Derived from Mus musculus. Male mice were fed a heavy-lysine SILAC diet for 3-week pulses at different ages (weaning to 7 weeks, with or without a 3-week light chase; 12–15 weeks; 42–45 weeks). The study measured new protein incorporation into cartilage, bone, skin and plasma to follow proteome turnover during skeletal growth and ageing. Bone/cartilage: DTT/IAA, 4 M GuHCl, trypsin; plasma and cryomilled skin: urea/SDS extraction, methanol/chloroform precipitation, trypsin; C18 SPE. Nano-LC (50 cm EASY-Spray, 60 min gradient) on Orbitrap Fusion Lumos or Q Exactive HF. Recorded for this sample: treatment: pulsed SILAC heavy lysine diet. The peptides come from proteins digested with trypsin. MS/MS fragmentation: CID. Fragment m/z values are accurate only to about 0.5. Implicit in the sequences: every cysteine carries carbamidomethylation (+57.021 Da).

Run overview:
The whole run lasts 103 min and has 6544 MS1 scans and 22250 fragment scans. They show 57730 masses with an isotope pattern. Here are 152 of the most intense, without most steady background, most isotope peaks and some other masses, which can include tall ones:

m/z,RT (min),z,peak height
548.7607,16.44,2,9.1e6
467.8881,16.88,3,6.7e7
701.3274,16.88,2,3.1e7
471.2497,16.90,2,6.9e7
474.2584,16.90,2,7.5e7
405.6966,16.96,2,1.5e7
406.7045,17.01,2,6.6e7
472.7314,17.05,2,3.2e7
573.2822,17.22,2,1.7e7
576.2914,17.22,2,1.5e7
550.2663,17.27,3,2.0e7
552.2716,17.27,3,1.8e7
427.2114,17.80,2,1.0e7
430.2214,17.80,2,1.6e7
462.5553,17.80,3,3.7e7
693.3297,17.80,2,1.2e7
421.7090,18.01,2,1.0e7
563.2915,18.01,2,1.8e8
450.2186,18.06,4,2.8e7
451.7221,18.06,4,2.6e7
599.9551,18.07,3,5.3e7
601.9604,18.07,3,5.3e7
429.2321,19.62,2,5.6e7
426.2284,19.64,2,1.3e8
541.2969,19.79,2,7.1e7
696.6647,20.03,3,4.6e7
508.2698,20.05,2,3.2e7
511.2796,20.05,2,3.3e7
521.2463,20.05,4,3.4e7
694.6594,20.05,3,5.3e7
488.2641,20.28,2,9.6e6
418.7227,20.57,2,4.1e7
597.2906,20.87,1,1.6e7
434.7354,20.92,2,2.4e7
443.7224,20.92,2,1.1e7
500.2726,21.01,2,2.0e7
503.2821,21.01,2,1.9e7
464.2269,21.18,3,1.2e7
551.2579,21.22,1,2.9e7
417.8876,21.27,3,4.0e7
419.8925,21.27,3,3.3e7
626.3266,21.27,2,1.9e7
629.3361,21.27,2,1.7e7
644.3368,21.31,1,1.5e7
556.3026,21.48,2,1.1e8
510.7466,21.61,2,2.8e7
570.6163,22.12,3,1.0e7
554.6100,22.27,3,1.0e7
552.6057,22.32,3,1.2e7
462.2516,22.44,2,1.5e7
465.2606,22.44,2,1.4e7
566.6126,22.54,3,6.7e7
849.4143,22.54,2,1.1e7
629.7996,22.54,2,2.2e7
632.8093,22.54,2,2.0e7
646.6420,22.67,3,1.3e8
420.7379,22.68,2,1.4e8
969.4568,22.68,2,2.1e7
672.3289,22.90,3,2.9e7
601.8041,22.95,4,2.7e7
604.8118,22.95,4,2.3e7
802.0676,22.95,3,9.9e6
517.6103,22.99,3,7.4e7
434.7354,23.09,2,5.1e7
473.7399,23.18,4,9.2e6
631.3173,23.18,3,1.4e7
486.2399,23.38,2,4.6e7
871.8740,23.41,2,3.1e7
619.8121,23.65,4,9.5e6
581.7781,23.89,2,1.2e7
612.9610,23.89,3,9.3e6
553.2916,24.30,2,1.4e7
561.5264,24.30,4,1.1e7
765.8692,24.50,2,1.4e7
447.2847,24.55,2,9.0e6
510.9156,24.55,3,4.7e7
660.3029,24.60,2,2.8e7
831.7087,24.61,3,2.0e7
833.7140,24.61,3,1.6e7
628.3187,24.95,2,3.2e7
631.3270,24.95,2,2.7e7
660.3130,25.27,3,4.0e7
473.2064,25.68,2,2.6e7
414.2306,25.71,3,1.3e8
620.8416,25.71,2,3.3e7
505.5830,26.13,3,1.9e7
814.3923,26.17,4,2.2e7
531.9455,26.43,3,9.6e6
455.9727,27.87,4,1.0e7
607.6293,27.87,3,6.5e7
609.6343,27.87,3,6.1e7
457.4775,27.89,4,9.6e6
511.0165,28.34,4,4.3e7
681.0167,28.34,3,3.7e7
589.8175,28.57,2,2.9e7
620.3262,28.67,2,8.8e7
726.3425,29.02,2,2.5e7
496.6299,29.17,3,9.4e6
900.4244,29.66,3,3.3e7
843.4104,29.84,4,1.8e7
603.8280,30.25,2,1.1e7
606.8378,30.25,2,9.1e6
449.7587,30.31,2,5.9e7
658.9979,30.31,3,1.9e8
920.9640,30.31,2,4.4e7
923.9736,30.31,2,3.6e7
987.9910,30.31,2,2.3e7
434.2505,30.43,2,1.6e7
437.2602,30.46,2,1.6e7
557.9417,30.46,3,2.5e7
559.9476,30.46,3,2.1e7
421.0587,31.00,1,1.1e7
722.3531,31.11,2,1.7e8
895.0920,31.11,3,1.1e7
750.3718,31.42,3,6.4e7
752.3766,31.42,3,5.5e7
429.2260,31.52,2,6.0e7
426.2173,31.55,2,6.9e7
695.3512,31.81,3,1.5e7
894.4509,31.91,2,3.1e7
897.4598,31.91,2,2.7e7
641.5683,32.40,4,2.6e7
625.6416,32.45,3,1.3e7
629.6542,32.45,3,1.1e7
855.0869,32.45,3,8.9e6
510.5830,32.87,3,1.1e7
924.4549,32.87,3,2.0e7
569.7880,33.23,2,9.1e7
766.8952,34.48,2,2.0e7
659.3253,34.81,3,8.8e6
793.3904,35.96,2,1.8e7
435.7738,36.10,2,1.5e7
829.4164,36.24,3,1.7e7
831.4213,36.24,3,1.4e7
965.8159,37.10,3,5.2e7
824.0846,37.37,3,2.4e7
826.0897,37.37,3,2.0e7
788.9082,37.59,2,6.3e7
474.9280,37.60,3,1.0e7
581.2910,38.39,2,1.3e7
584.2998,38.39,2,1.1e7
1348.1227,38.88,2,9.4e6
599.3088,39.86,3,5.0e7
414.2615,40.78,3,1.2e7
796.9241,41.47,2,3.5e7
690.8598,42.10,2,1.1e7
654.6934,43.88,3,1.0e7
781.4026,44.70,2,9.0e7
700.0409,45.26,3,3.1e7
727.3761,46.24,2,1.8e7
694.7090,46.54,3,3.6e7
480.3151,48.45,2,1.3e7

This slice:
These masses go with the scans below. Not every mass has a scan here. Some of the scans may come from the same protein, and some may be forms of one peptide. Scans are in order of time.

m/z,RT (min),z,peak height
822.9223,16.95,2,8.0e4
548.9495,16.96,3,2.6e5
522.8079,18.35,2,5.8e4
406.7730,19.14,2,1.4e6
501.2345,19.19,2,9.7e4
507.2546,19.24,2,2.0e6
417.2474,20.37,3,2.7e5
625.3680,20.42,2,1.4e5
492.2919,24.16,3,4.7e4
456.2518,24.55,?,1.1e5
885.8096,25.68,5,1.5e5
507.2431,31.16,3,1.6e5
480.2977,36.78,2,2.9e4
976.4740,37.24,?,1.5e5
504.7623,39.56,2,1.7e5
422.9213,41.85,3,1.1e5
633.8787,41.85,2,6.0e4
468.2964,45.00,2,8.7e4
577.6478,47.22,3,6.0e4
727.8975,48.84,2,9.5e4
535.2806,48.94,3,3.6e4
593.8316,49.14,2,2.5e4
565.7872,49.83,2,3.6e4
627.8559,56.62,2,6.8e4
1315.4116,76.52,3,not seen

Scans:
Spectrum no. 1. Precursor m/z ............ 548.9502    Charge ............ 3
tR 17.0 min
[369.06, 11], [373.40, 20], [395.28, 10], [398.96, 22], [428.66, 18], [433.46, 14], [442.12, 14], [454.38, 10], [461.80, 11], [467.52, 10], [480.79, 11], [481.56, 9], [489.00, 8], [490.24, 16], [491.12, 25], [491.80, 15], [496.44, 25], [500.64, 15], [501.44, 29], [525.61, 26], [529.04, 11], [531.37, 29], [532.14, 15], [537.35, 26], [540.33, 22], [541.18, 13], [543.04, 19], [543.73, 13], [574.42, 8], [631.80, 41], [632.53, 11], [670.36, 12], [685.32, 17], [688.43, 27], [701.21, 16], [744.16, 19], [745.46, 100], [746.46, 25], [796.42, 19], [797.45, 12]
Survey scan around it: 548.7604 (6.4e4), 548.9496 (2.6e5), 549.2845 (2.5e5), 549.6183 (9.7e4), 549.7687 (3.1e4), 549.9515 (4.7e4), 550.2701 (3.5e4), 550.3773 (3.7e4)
Fragment matches:
y8++	373.40
y10++	480.79
y5	574.42
y13++	631.80
b7	685.32
y7	688.43
y15++	744.16
y8	745.46
y8 M+1	746.46
Possible identities:
1. ASSHSSQSQGGGSVTK[+6.0201]K[+6.0201], 0.85

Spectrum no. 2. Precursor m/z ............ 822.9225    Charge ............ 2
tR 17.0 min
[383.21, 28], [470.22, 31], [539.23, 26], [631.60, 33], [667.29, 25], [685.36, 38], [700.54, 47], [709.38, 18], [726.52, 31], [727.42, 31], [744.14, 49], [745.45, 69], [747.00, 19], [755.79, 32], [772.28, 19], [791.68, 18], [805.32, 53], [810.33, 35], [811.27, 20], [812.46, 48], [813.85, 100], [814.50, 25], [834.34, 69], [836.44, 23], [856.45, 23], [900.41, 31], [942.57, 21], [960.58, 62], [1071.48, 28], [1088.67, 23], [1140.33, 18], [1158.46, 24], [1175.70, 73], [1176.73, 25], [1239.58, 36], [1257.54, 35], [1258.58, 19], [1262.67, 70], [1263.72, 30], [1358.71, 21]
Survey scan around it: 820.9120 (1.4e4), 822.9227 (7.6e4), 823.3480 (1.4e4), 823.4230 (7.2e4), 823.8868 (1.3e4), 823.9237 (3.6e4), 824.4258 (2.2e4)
The same neutral mass as scan 1, at another charge and at about the same time. The peaks in common include that scan's b7, y8 and y15++.
Fragment matches:
b4	383.21
b5	470.22
b6-H2O	539.23
y6	631.60
b7-H2O	667.29
b7	685.36
y14++	700.54
y15++	744.14
y8	745.45
b16++	747.00
b8	772.28
precursor-H2O++	813.85
y9-NH3	856.45
b9	900.41
y10-H2O	942.57
y10	960.58
b12	1071.48
y11	1088.67
b13	1158.46
y12	1175.70
y12 M+1	1176.73
b14-H2O	1239.58
b14	1257.54
b14 M+1	1258.58
y13	1262.67
y13 M+1	1263.72
b15	1358.71
Possible identities:
1. ASSHSSQSQGGGSVTK[+6.0201]K[+6.0201], 0.99

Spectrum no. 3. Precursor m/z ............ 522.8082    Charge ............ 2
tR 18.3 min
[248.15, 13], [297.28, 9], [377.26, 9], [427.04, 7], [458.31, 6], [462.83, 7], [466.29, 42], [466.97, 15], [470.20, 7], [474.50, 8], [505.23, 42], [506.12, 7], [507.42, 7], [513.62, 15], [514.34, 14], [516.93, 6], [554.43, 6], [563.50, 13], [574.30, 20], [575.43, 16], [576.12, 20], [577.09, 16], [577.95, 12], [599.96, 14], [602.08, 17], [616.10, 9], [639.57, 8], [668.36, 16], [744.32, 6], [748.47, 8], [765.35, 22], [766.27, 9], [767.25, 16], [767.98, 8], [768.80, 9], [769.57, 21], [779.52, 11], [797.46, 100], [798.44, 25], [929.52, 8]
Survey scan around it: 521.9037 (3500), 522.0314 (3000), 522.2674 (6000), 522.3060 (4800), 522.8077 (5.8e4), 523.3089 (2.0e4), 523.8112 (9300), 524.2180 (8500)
Fragment matches:
b2	248.15
y3	297.28
b3	377.26
y9++	466.29
precursor-H2O++	513.62
y6	554.43
y7	668.36
b7	748.47
y8	797.46
y8 M+1	798.44
Possible identities:
1. IK[+6.0201]ENSAVGSK[+6.0201], 0.99

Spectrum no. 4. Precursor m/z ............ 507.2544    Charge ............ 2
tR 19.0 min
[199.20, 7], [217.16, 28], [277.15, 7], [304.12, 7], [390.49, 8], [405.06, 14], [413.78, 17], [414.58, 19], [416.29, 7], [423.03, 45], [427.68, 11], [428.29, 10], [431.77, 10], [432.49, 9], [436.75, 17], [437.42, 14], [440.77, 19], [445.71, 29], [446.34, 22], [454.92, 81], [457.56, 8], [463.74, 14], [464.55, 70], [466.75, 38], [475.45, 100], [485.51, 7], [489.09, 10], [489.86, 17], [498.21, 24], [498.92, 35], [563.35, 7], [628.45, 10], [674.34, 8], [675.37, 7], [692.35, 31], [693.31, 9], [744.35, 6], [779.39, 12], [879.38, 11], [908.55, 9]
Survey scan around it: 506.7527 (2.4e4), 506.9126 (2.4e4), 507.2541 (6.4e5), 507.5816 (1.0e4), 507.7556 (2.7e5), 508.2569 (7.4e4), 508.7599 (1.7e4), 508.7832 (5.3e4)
Fragment matches:
y2-H2O	217.16
y3-H2O	304.12
b3	416.29
b7++	454.92
precursor-H2O++	498.21
b4	563.35
b5-H2O	674.34
b5	692.35
b5 M+1	693.31
b6	779.39
y7	879.38
b7	908.55
Possible identities:
1. K[+6.0201]K[+6.0201]M[+15.9949]FESES, 0.99

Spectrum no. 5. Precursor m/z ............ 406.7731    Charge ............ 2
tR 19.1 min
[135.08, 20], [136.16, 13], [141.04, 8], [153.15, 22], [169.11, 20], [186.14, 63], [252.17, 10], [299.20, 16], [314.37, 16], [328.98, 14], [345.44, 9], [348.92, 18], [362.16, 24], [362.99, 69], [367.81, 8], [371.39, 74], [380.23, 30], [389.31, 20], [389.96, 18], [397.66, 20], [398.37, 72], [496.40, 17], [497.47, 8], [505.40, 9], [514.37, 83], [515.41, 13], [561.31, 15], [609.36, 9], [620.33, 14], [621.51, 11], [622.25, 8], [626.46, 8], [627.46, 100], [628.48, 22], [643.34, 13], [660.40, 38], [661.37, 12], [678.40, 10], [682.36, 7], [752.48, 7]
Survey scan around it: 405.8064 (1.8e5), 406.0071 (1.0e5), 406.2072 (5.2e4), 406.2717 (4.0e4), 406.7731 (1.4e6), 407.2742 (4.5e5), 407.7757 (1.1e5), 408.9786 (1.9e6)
Fragment matches:
y1-H2O	135.08
y1	153.15
b2-NH3	169.11
b2	186.14
y2	252.17
b3	299.20
y5++	314.37
y6++	371.39
y3	380.23
precursor-H2O++	397.66
y4-H2O	496.40
y4	514.37
y4 M+1	515.41
b5	561.31
y5	627.46
y5 M+1	628.48
b6-NH3	643.34
b6	660.40
b6 M+1	661.37
Possible identities:
1. ANLK[+6.0201]QVK[+6.0201], 0.99

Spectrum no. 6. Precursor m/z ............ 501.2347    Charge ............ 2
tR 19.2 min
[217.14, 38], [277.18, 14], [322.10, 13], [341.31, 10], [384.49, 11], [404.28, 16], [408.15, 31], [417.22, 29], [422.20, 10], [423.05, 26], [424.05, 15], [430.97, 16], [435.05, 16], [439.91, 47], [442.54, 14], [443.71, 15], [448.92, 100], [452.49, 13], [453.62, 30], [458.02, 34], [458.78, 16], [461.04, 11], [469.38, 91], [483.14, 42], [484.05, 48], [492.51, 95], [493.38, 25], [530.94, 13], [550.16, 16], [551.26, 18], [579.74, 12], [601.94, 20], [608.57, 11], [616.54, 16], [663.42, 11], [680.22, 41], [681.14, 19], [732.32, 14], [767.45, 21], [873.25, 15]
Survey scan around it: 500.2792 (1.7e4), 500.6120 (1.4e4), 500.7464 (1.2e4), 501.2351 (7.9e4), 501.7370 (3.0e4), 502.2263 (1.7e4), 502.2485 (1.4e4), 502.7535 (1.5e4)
Against scan 4, the neutral mass is about 12.04 Da lighter. Moved by the same mass, divided by the ion's charge: scan 4's b3 to 404.28, b4 to 551.26, b5 to 680.22, b6 to 767.45, b7++ to 448.92.
Fragment matches:
y3	322.10
b3	404.28
b7++	448.92
precursor-H2O++	492.51
b4	551.26
b5-NH3	663.42
b5	680.22
b5 M+1	681.14
b6	767.45
y7	873.25
Possible identities:
1. KKM[+15.9949]FESES, 0.99

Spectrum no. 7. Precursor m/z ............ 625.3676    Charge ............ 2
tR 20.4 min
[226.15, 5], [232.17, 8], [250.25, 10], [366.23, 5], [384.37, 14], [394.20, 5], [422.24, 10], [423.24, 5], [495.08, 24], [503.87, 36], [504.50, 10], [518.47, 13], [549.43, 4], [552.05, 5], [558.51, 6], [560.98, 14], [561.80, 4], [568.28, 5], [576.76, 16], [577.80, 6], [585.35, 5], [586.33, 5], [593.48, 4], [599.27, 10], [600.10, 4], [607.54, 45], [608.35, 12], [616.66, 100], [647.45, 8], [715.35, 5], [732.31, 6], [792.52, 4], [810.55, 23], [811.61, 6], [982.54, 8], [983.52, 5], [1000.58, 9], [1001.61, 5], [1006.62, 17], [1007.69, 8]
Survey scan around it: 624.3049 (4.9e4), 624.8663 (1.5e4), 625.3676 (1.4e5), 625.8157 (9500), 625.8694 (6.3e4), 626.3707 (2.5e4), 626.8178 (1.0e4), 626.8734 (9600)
Fragment matches:
b2-H2O	226.15
y2-H2O	232.17
y2	250.25
y3-H2O	366.23
y3	384.37
b4-H2O	422.24
y8-H2O++	495.08
y8++	503.87
y4	518.47
y9++	560.98
b5-H2O	585.35
precursor-H2O++	616.66
y5	647.45
b6-NH3	715.35
b6	732.31
y6-H2O	792.52
y6	810.55
y6 M+1	811.61
b8-H2O	982.54
b8	1000.58
b8 M+1	1001.61
y8	1006.62
y8 M+1	1007.69
Possible identities:
1. ENPVYEK[+6.0201]K[+6.0201]PK[+6.0201], 0.99

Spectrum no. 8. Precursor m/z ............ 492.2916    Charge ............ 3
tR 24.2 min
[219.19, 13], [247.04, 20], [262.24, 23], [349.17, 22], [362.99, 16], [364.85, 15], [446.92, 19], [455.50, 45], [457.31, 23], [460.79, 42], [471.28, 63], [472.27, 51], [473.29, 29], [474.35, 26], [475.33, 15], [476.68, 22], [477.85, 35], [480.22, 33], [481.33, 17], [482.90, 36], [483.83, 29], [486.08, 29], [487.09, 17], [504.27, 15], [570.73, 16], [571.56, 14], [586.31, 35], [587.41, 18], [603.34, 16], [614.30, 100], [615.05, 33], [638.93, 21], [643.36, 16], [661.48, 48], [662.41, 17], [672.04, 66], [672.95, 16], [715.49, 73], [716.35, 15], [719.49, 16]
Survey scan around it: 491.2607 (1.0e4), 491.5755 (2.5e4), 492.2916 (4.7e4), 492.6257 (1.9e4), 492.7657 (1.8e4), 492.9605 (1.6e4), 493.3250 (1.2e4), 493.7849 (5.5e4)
Fragment matches:
y4	471.28
y5	586.31
y5 M+1	587.41
y12++	638.93
b7-H2O	643.36
b7	661.48
b7 M+1	662.41
y6	715.49
y6 M+1	716.35
Possible identities:
1. TPK[+6.0201]GPSSVEDIK[+6.0201]AK[+6.0201], 0.99

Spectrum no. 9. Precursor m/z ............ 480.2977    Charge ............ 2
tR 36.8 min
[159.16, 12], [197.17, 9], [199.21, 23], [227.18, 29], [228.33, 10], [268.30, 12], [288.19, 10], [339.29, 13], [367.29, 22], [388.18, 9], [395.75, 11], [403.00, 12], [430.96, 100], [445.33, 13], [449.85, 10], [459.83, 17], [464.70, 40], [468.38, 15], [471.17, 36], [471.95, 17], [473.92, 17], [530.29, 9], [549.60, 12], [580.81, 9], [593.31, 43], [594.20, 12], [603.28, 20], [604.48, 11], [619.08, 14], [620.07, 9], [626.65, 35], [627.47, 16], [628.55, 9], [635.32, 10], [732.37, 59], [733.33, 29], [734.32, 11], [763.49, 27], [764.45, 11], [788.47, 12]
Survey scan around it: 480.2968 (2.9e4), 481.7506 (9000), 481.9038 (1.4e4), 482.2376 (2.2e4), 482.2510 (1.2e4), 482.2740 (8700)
Fragment matches:
b2	197.17
b3	268.30
a4	339.29
y3 or b4	367.29
y8++	430.96
precursor-H2O++	471.17
y5 or b6	593.31
y7	763.49
y7 M+1	764.45
Possible identities:
1. VPAVPETLK[+6.0201], 0.99

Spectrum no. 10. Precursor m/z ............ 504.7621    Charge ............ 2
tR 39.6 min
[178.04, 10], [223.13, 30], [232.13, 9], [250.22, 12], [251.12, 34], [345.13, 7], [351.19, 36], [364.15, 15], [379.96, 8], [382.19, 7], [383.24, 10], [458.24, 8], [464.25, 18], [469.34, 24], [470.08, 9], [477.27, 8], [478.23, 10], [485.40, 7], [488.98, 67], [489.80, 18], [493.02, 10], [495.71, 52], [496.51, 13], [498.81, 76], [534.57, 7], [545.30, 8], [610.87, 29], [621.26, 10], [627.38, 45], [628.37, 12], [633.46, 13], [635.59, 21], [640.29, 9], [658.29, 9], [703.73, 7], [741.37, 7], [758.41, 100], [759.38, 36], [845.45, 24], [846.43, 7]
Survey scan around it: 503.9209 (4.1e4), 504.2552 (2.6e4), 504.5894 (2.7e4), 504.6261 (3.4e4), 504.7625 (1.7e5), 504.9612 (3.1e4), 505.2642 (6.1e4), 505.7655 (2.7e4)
Fragment matches:
a2	223.13
y2-H2O	232.13
y2	250.22
b2	251.12
y3	351.19
b3-H2O	364.15
y6++	379.96
b3	382.19
y4	464.25
precursor-H2O++	495.71
b4	545.30
y5	627.38
y5 M+1	628.37
b5-H2O	640.29
b5	658.29
y6	758.41
y7	845.45
y7 M+1	846.43
Possible identities:
1. YSMYLTPK[+6.0201], 0.99

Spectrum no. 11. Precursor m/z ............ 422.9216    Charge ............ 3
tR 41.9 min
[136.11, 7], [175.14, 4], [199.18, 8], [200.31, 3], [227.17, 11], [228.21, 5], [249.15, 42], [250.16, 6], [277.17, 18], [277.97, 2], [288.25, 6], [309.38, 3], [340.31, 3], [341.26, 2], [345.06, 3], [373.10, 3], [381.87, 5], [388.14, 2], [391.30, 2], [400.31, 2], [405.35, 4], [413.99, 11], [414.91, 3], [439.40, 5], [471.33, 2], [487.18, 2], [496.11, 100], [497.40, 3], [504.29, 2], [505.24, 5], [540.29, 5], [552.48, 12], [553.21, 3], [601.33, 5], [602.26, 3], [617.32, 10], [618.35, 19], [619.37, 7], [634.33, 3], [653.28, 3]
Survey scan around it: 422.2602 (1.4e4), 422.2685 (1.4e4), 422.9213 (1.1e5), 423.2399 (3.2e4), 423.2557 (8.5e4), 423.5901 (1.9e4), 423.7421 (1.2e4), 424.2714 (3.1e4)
Fragment matches:
a2	249.15
b2	277.17
y6++	381.87
y3	400.31
y7++	439.40
y4	471.33
y8++	496.11
b4	505.24
y9++	552.48
y5-NH3	617.32
y5	634.33
Possible identities:
1. YLLDQYALK[+6.0201]K[+6.0201], 0.99

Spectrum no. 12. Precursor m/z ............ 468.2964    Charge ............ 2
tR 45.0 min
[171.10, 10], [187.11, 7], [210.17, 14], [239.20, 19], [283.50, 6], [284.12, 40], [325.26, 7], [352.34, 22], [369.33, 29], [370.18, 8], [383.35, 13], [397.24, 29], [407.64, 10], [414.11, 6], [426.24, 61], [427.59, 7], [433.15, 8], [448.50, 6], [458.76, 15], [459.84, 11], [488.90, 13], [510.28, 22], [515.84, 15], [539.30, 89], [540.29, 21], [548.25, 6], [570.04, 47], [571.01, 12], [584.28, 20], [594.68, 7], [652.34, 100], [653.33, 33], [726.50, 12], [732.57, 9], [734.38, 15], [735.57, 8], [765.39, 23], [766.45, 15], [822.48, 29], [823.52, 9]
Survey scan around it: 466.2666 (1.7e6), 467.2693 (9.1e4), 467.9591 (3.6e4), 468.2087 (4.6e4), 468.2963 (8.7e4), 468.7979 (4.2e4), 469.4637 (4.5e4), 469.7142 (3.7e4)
Fragment matches:
b2	171.10
y2	210.17
b3	284.12
y3	325.26
y7++	383.35
b4	397.24
y4	426.24
b5	510.28
y5	539.30
y5 M+1	540.29
y6	652.34
y6 M+1	653.33
b7	726.50
y7 or b8-H2O	765.39
y8	822.48
y8 M+1	823.52
Possible identities:
1. IGILITDGK[+6.0201], 0.99

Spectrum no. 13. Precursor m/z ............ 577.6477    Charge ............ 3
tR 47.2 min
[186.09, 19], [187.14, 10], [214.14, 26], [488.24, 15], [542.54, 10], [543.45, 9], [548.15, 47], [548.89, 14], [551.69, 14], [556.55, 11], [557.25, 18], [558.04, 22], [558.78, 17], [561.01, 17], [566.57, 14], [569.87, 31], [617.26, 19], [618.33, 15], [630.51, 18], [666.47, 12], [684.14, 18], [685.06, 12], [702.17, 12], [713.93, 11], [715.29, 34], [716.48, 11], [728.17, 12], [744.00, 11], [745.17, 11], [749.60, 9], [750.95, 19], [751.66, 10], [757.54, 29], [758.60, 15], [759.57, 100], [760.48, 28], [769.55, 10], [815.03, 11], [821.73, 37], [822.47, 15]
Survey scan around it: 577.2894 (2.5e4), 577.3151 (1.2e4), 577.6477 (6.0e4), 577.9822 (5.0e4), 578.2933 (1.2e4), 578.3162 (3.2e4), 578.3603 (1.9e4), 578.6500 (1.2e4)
Fragment matches:
a2	186.09
b2	214.14
b16+++	548.15
b14++	684.14
b15++	757.54
y15++	759.57
b16++	821.73
Possible identities:
1. NVNAGGHK[+6.0201]LGLGLEFQA, 0.80

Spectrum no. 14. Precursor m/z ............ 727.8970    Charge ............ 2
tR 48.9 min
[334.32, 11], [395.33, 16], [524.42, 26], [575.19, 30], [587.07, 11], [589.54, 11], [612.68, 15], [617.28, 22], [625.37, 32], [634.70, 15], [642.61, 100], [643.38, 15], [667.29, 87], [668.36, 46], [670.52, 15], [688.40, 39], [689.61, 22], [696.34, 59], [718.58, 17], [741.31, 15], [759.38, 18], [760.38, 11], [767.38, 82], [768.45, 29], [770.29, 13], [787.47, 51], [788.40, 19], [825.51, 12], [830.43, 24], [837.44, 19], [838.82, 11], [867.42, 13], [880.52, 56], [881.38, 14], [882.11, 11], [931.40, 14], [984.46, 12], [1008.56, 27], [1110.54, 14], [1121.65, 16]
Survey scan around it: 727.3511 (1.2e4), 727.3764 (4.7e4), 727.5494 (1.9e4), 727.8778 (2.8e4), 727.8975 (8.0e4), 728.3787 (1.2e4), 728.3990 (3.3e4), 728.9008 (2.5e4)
Fragment matches:
y3	395.33
y4	524.42
b5	575.19
y5	625.37
b6	688.40
y6	696.34
b7-H2O	741.31
b7	759.38
b7 M+1	760.38
y7	767.38
y7 M+1	768.45
b8	830.43
y8	880.52
y8 M+1	881.38
b9	931.40
y9	1008.56
y10	1121.65
Possible identities:
1. SVM[+15.9949]LQIAATELEK[+6.0201], 0.99

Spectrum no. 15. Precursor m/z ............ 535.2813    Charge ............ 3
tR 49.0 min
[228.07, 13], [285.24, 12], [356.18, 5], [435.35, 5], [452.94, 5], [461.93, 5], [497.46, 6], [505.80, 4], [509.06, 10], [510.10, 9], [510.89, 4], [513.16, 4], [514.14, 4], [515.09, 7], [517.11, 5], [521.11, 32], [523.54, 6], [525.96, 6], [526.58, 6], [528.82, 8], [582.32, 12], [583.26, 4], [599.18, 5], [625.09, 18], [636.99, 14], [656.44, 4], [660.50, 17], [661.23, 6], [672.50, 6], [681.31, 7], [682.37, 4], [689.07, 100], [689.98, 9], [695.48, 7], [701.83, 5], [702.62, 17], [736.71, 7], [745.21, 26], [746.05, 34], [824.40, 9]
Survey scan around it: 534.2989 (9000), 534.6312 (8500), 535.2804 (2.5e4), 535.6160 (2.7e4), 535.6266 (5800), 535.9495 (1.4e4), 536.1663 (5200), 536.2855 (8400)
Fragment matches:
b2	228.07
b3	356.18
y4	521.11
y10++	625.09
y11++	689.07
y12++	745.21
Possible identities:
1. NIQVSHQEFSK[+6.0201]M[+15.9949]K[+6.0201], 0.45

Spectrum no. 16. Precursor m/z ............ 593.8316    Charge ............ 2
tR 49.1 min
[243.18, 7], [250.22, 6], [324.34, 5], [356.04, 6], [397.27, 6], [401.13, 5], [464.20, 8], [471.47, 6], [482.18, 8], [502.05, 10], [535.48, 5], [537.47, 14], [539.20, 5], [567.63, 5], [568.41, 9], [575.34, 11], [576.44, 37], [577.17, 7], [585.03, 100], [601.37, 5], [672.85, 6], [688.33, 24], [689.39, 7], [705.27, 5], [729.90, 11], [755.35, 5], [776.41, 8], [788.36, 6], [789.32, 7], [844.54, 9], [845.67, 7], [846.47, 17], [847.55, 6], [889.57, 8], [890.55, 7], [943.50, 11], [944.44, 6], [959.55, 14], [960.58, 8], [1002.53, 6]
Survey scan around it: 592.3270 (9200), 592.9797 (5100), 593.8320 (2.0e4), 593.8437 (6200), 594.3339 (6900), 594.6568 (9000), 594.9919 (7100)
Fragment matches:
y2	250.22
b3-NH3	324.34
y3	397.27
b5-NH3	482.18
b6-NH3	539.20
precursor-H2O++	585.03
y6	688.33
y6 M+1	689.39
y7	789.32
y8	846.47
y8 M+1	847.55
y9	959.55
y9 M+1	960.58
Possible identities:
1. QVIGTGSFFPK[+6.0201], 0.99

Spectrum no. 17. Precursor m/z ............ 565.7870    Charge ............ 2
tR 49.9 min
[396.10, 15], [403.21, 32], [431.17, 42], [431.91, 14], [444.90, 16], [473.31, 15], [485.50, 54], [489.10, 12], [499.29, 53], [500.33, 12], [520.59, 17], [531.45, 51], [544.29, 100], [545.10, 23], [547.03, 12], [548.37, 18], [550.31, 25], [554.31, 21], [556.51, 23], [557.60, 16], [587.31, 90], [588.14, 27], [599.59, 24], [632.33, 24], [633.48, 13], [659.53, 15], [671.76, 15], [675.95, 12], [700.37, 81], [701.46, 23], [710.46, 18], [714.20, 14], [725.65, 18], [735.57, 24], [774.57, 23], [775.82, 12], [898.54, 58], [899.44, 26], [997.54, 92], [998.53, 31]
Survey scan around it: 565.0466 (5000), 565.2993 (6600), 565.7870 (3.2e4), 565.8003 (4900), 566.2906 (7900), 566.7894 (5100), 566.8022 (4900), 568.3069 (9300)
Fragment matches:
y3	396.10
a4	403.21
b4	431.17
b9++ or y9-H2O++	499.29
b5	544.29
b5 M+1	545.10
y5	587.31
y5 M+1	588.14
y6	700.37
y6 M+1	701.46
b8	898.54
b8 M+1	899.44
b9	997.54
b9 M+1	998.53
Possible identities:
1. DSDILGK[+6.0201]YVD, 0.99

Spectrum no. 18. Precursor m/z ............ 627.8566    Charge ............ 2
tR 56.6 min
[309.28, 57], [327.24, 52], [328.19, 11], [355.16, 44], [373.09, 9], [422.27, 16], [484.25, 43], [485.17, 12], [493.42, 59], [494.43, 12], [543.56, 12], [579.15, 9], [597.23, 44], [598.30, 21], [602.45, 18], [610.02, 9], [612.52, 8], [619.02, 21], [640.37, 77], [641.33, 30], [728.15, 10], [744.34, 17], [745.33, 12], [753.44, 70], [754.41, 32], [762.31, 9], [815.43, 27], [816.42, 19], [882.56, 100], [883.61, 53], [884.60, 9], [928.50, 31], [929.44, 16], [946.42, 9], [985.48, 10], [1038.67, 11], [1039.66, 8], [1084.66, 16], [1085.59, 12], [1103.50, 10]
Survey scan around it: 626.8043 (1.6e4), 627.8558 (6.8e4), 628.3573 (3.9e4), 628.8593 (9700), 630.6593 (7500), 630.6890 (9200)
Fragment matches:
y3	309.28
b4-H2O	355.16
b4	373.09
y4	422.27
b5-H2O	484.25
b5-H2O M+1	485.17
y5	493.42
y5 M+1	494.43
b6-H2O	597.23
b6-H2O M+1	598.30
precursor-H2O++	619.02
y6	640.37
y6 M+1	641.33
b7-H2O	744.34
y7	753.44
y7 M+1	754.41
b7	762.31
b8-H2O	815.43
y8	882.56
y8 M+1	883.61
b9-H2O	928.50
b9-H2O M+1	929.44
b9	946.42
b10-H2O	985.48
y10	1038.67
y10 M+1	1039.66
Possible identities:
1. ESGVELFAIGVK[+6.0201], 0.99

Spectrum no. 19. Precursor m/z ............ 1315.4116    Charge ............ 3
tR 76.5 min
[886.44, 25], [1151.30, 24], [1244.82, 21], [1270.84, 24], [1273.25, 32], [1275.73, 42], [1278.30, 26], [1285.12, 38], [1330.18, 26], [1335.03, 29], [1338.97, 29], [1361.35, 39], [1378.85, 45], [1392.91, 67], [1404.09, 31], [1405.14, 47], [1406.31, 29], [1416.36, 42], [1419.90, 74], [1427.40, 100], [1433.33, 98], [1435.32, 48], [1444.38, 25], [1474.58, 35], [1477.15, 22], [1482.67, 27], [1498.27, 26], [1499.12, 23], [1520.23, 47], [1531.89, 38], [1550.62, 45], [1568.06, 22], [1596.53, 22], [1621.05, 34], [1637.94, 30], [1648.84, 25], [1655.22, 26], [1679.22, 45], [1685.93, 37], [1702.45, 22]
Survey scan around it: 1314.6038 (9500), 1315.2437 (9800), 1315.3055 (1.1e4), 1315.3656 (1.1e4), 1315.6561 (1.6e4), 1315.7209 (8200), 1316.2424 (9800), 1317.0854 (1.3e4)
Fragment matches: none made
Possible identities: not identified

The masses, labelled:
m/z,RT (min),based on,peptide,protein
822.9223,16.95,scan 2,ASSHSSQSQGGGSVTK[+6.0201]K[+6.0201],Lmna
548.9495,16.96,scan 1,ASSHSSQSQGGGSVTK[+6.0201]K[+6.0201],Lmna
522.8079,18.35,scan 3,IK[+6.0201]ENSAVGSK[+6.0201],Dsc3
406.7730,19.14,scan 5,ANLK[+6.0201]QVK[+6.0201],Tnni2
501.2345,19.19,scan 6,KKM[+15.9949]FESES,Tnni2
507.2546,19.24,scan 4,K[+6.0201]K[+6.0201]M[+15.9949]FESES,Tnni2
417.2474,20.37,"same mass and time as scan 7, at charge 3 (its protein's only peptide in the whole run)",ENPVYEK[+6.0201]K[+6.0201]PK[+6.0201],Rpl5 (rests on one peptide)
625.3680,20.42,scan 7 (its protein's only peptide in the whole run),ENPVYEK[+6.0201]K[+6.0201]PK[+6.0201],Rpl5 (rests on one peptide)
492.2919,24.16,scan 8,TPK[+6.0201]GPSSVEDIK[+6.0201]AK[+6.0201],Npm1
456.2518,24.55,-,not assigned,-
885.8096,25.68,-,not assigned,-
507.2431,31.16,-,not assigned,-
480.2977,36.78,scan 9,VPAVPETLK[+6.0201],Rpl7
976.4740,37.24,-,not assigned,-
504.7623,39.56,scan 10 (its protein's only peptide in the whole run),YSMYLTPK[+6.0201],Trim29 (rests on one peptide)
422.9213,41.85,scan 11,YLLDQYALK[+6.0201]K[+6.0201],Myom2
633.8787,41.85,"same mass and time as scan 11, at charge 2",YLLDQYALK[+6.0201]K[+6.0201],Myom2
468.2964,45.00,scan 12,IGILITDGK[+6.0201],Col14a1
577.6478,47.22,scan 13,NVNAGGHK[+6.0201]LGLGLEFQA (uncertain),"Vdac1, if the peptide is right"
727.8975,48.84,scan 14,SVM[+15.9949]LQIAATELEK[+6.0201],Tnni2
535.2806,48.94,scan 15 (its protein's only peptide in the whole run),NIQVSHQEFSK[+6.0201]M[+15.9949]K[+6.0201] (only a guess),"Pdcd6ip, if the peptide is right (rests on one peptide)"
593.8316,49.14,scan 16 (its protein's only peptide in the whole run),QVIGTGSFFPK[+6.0201],Fhl1 (rests on one peptide)
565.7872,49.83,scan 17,DSDILGK[+6.0201]YVD,Hspe1
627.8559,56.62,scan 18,ESGVELFAIGVK[+6.0201],Col14a1
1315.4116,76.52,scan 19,not assigned,-

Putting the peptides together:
- Scans 4, 5, 6 and 14: 3 peptides of Troponin I, fast skeletal muscle (Tnni2, P13412). These scans cover residues 20-32, 139-145 and 175-182 of its 182 residues.
- Scans 12 and 18: 2 peptides of Collagen alpha-1(XIV) chain (Col14a1, Q80X19). These scans cover residues 263-271 and 285-296 of its 1797 residues.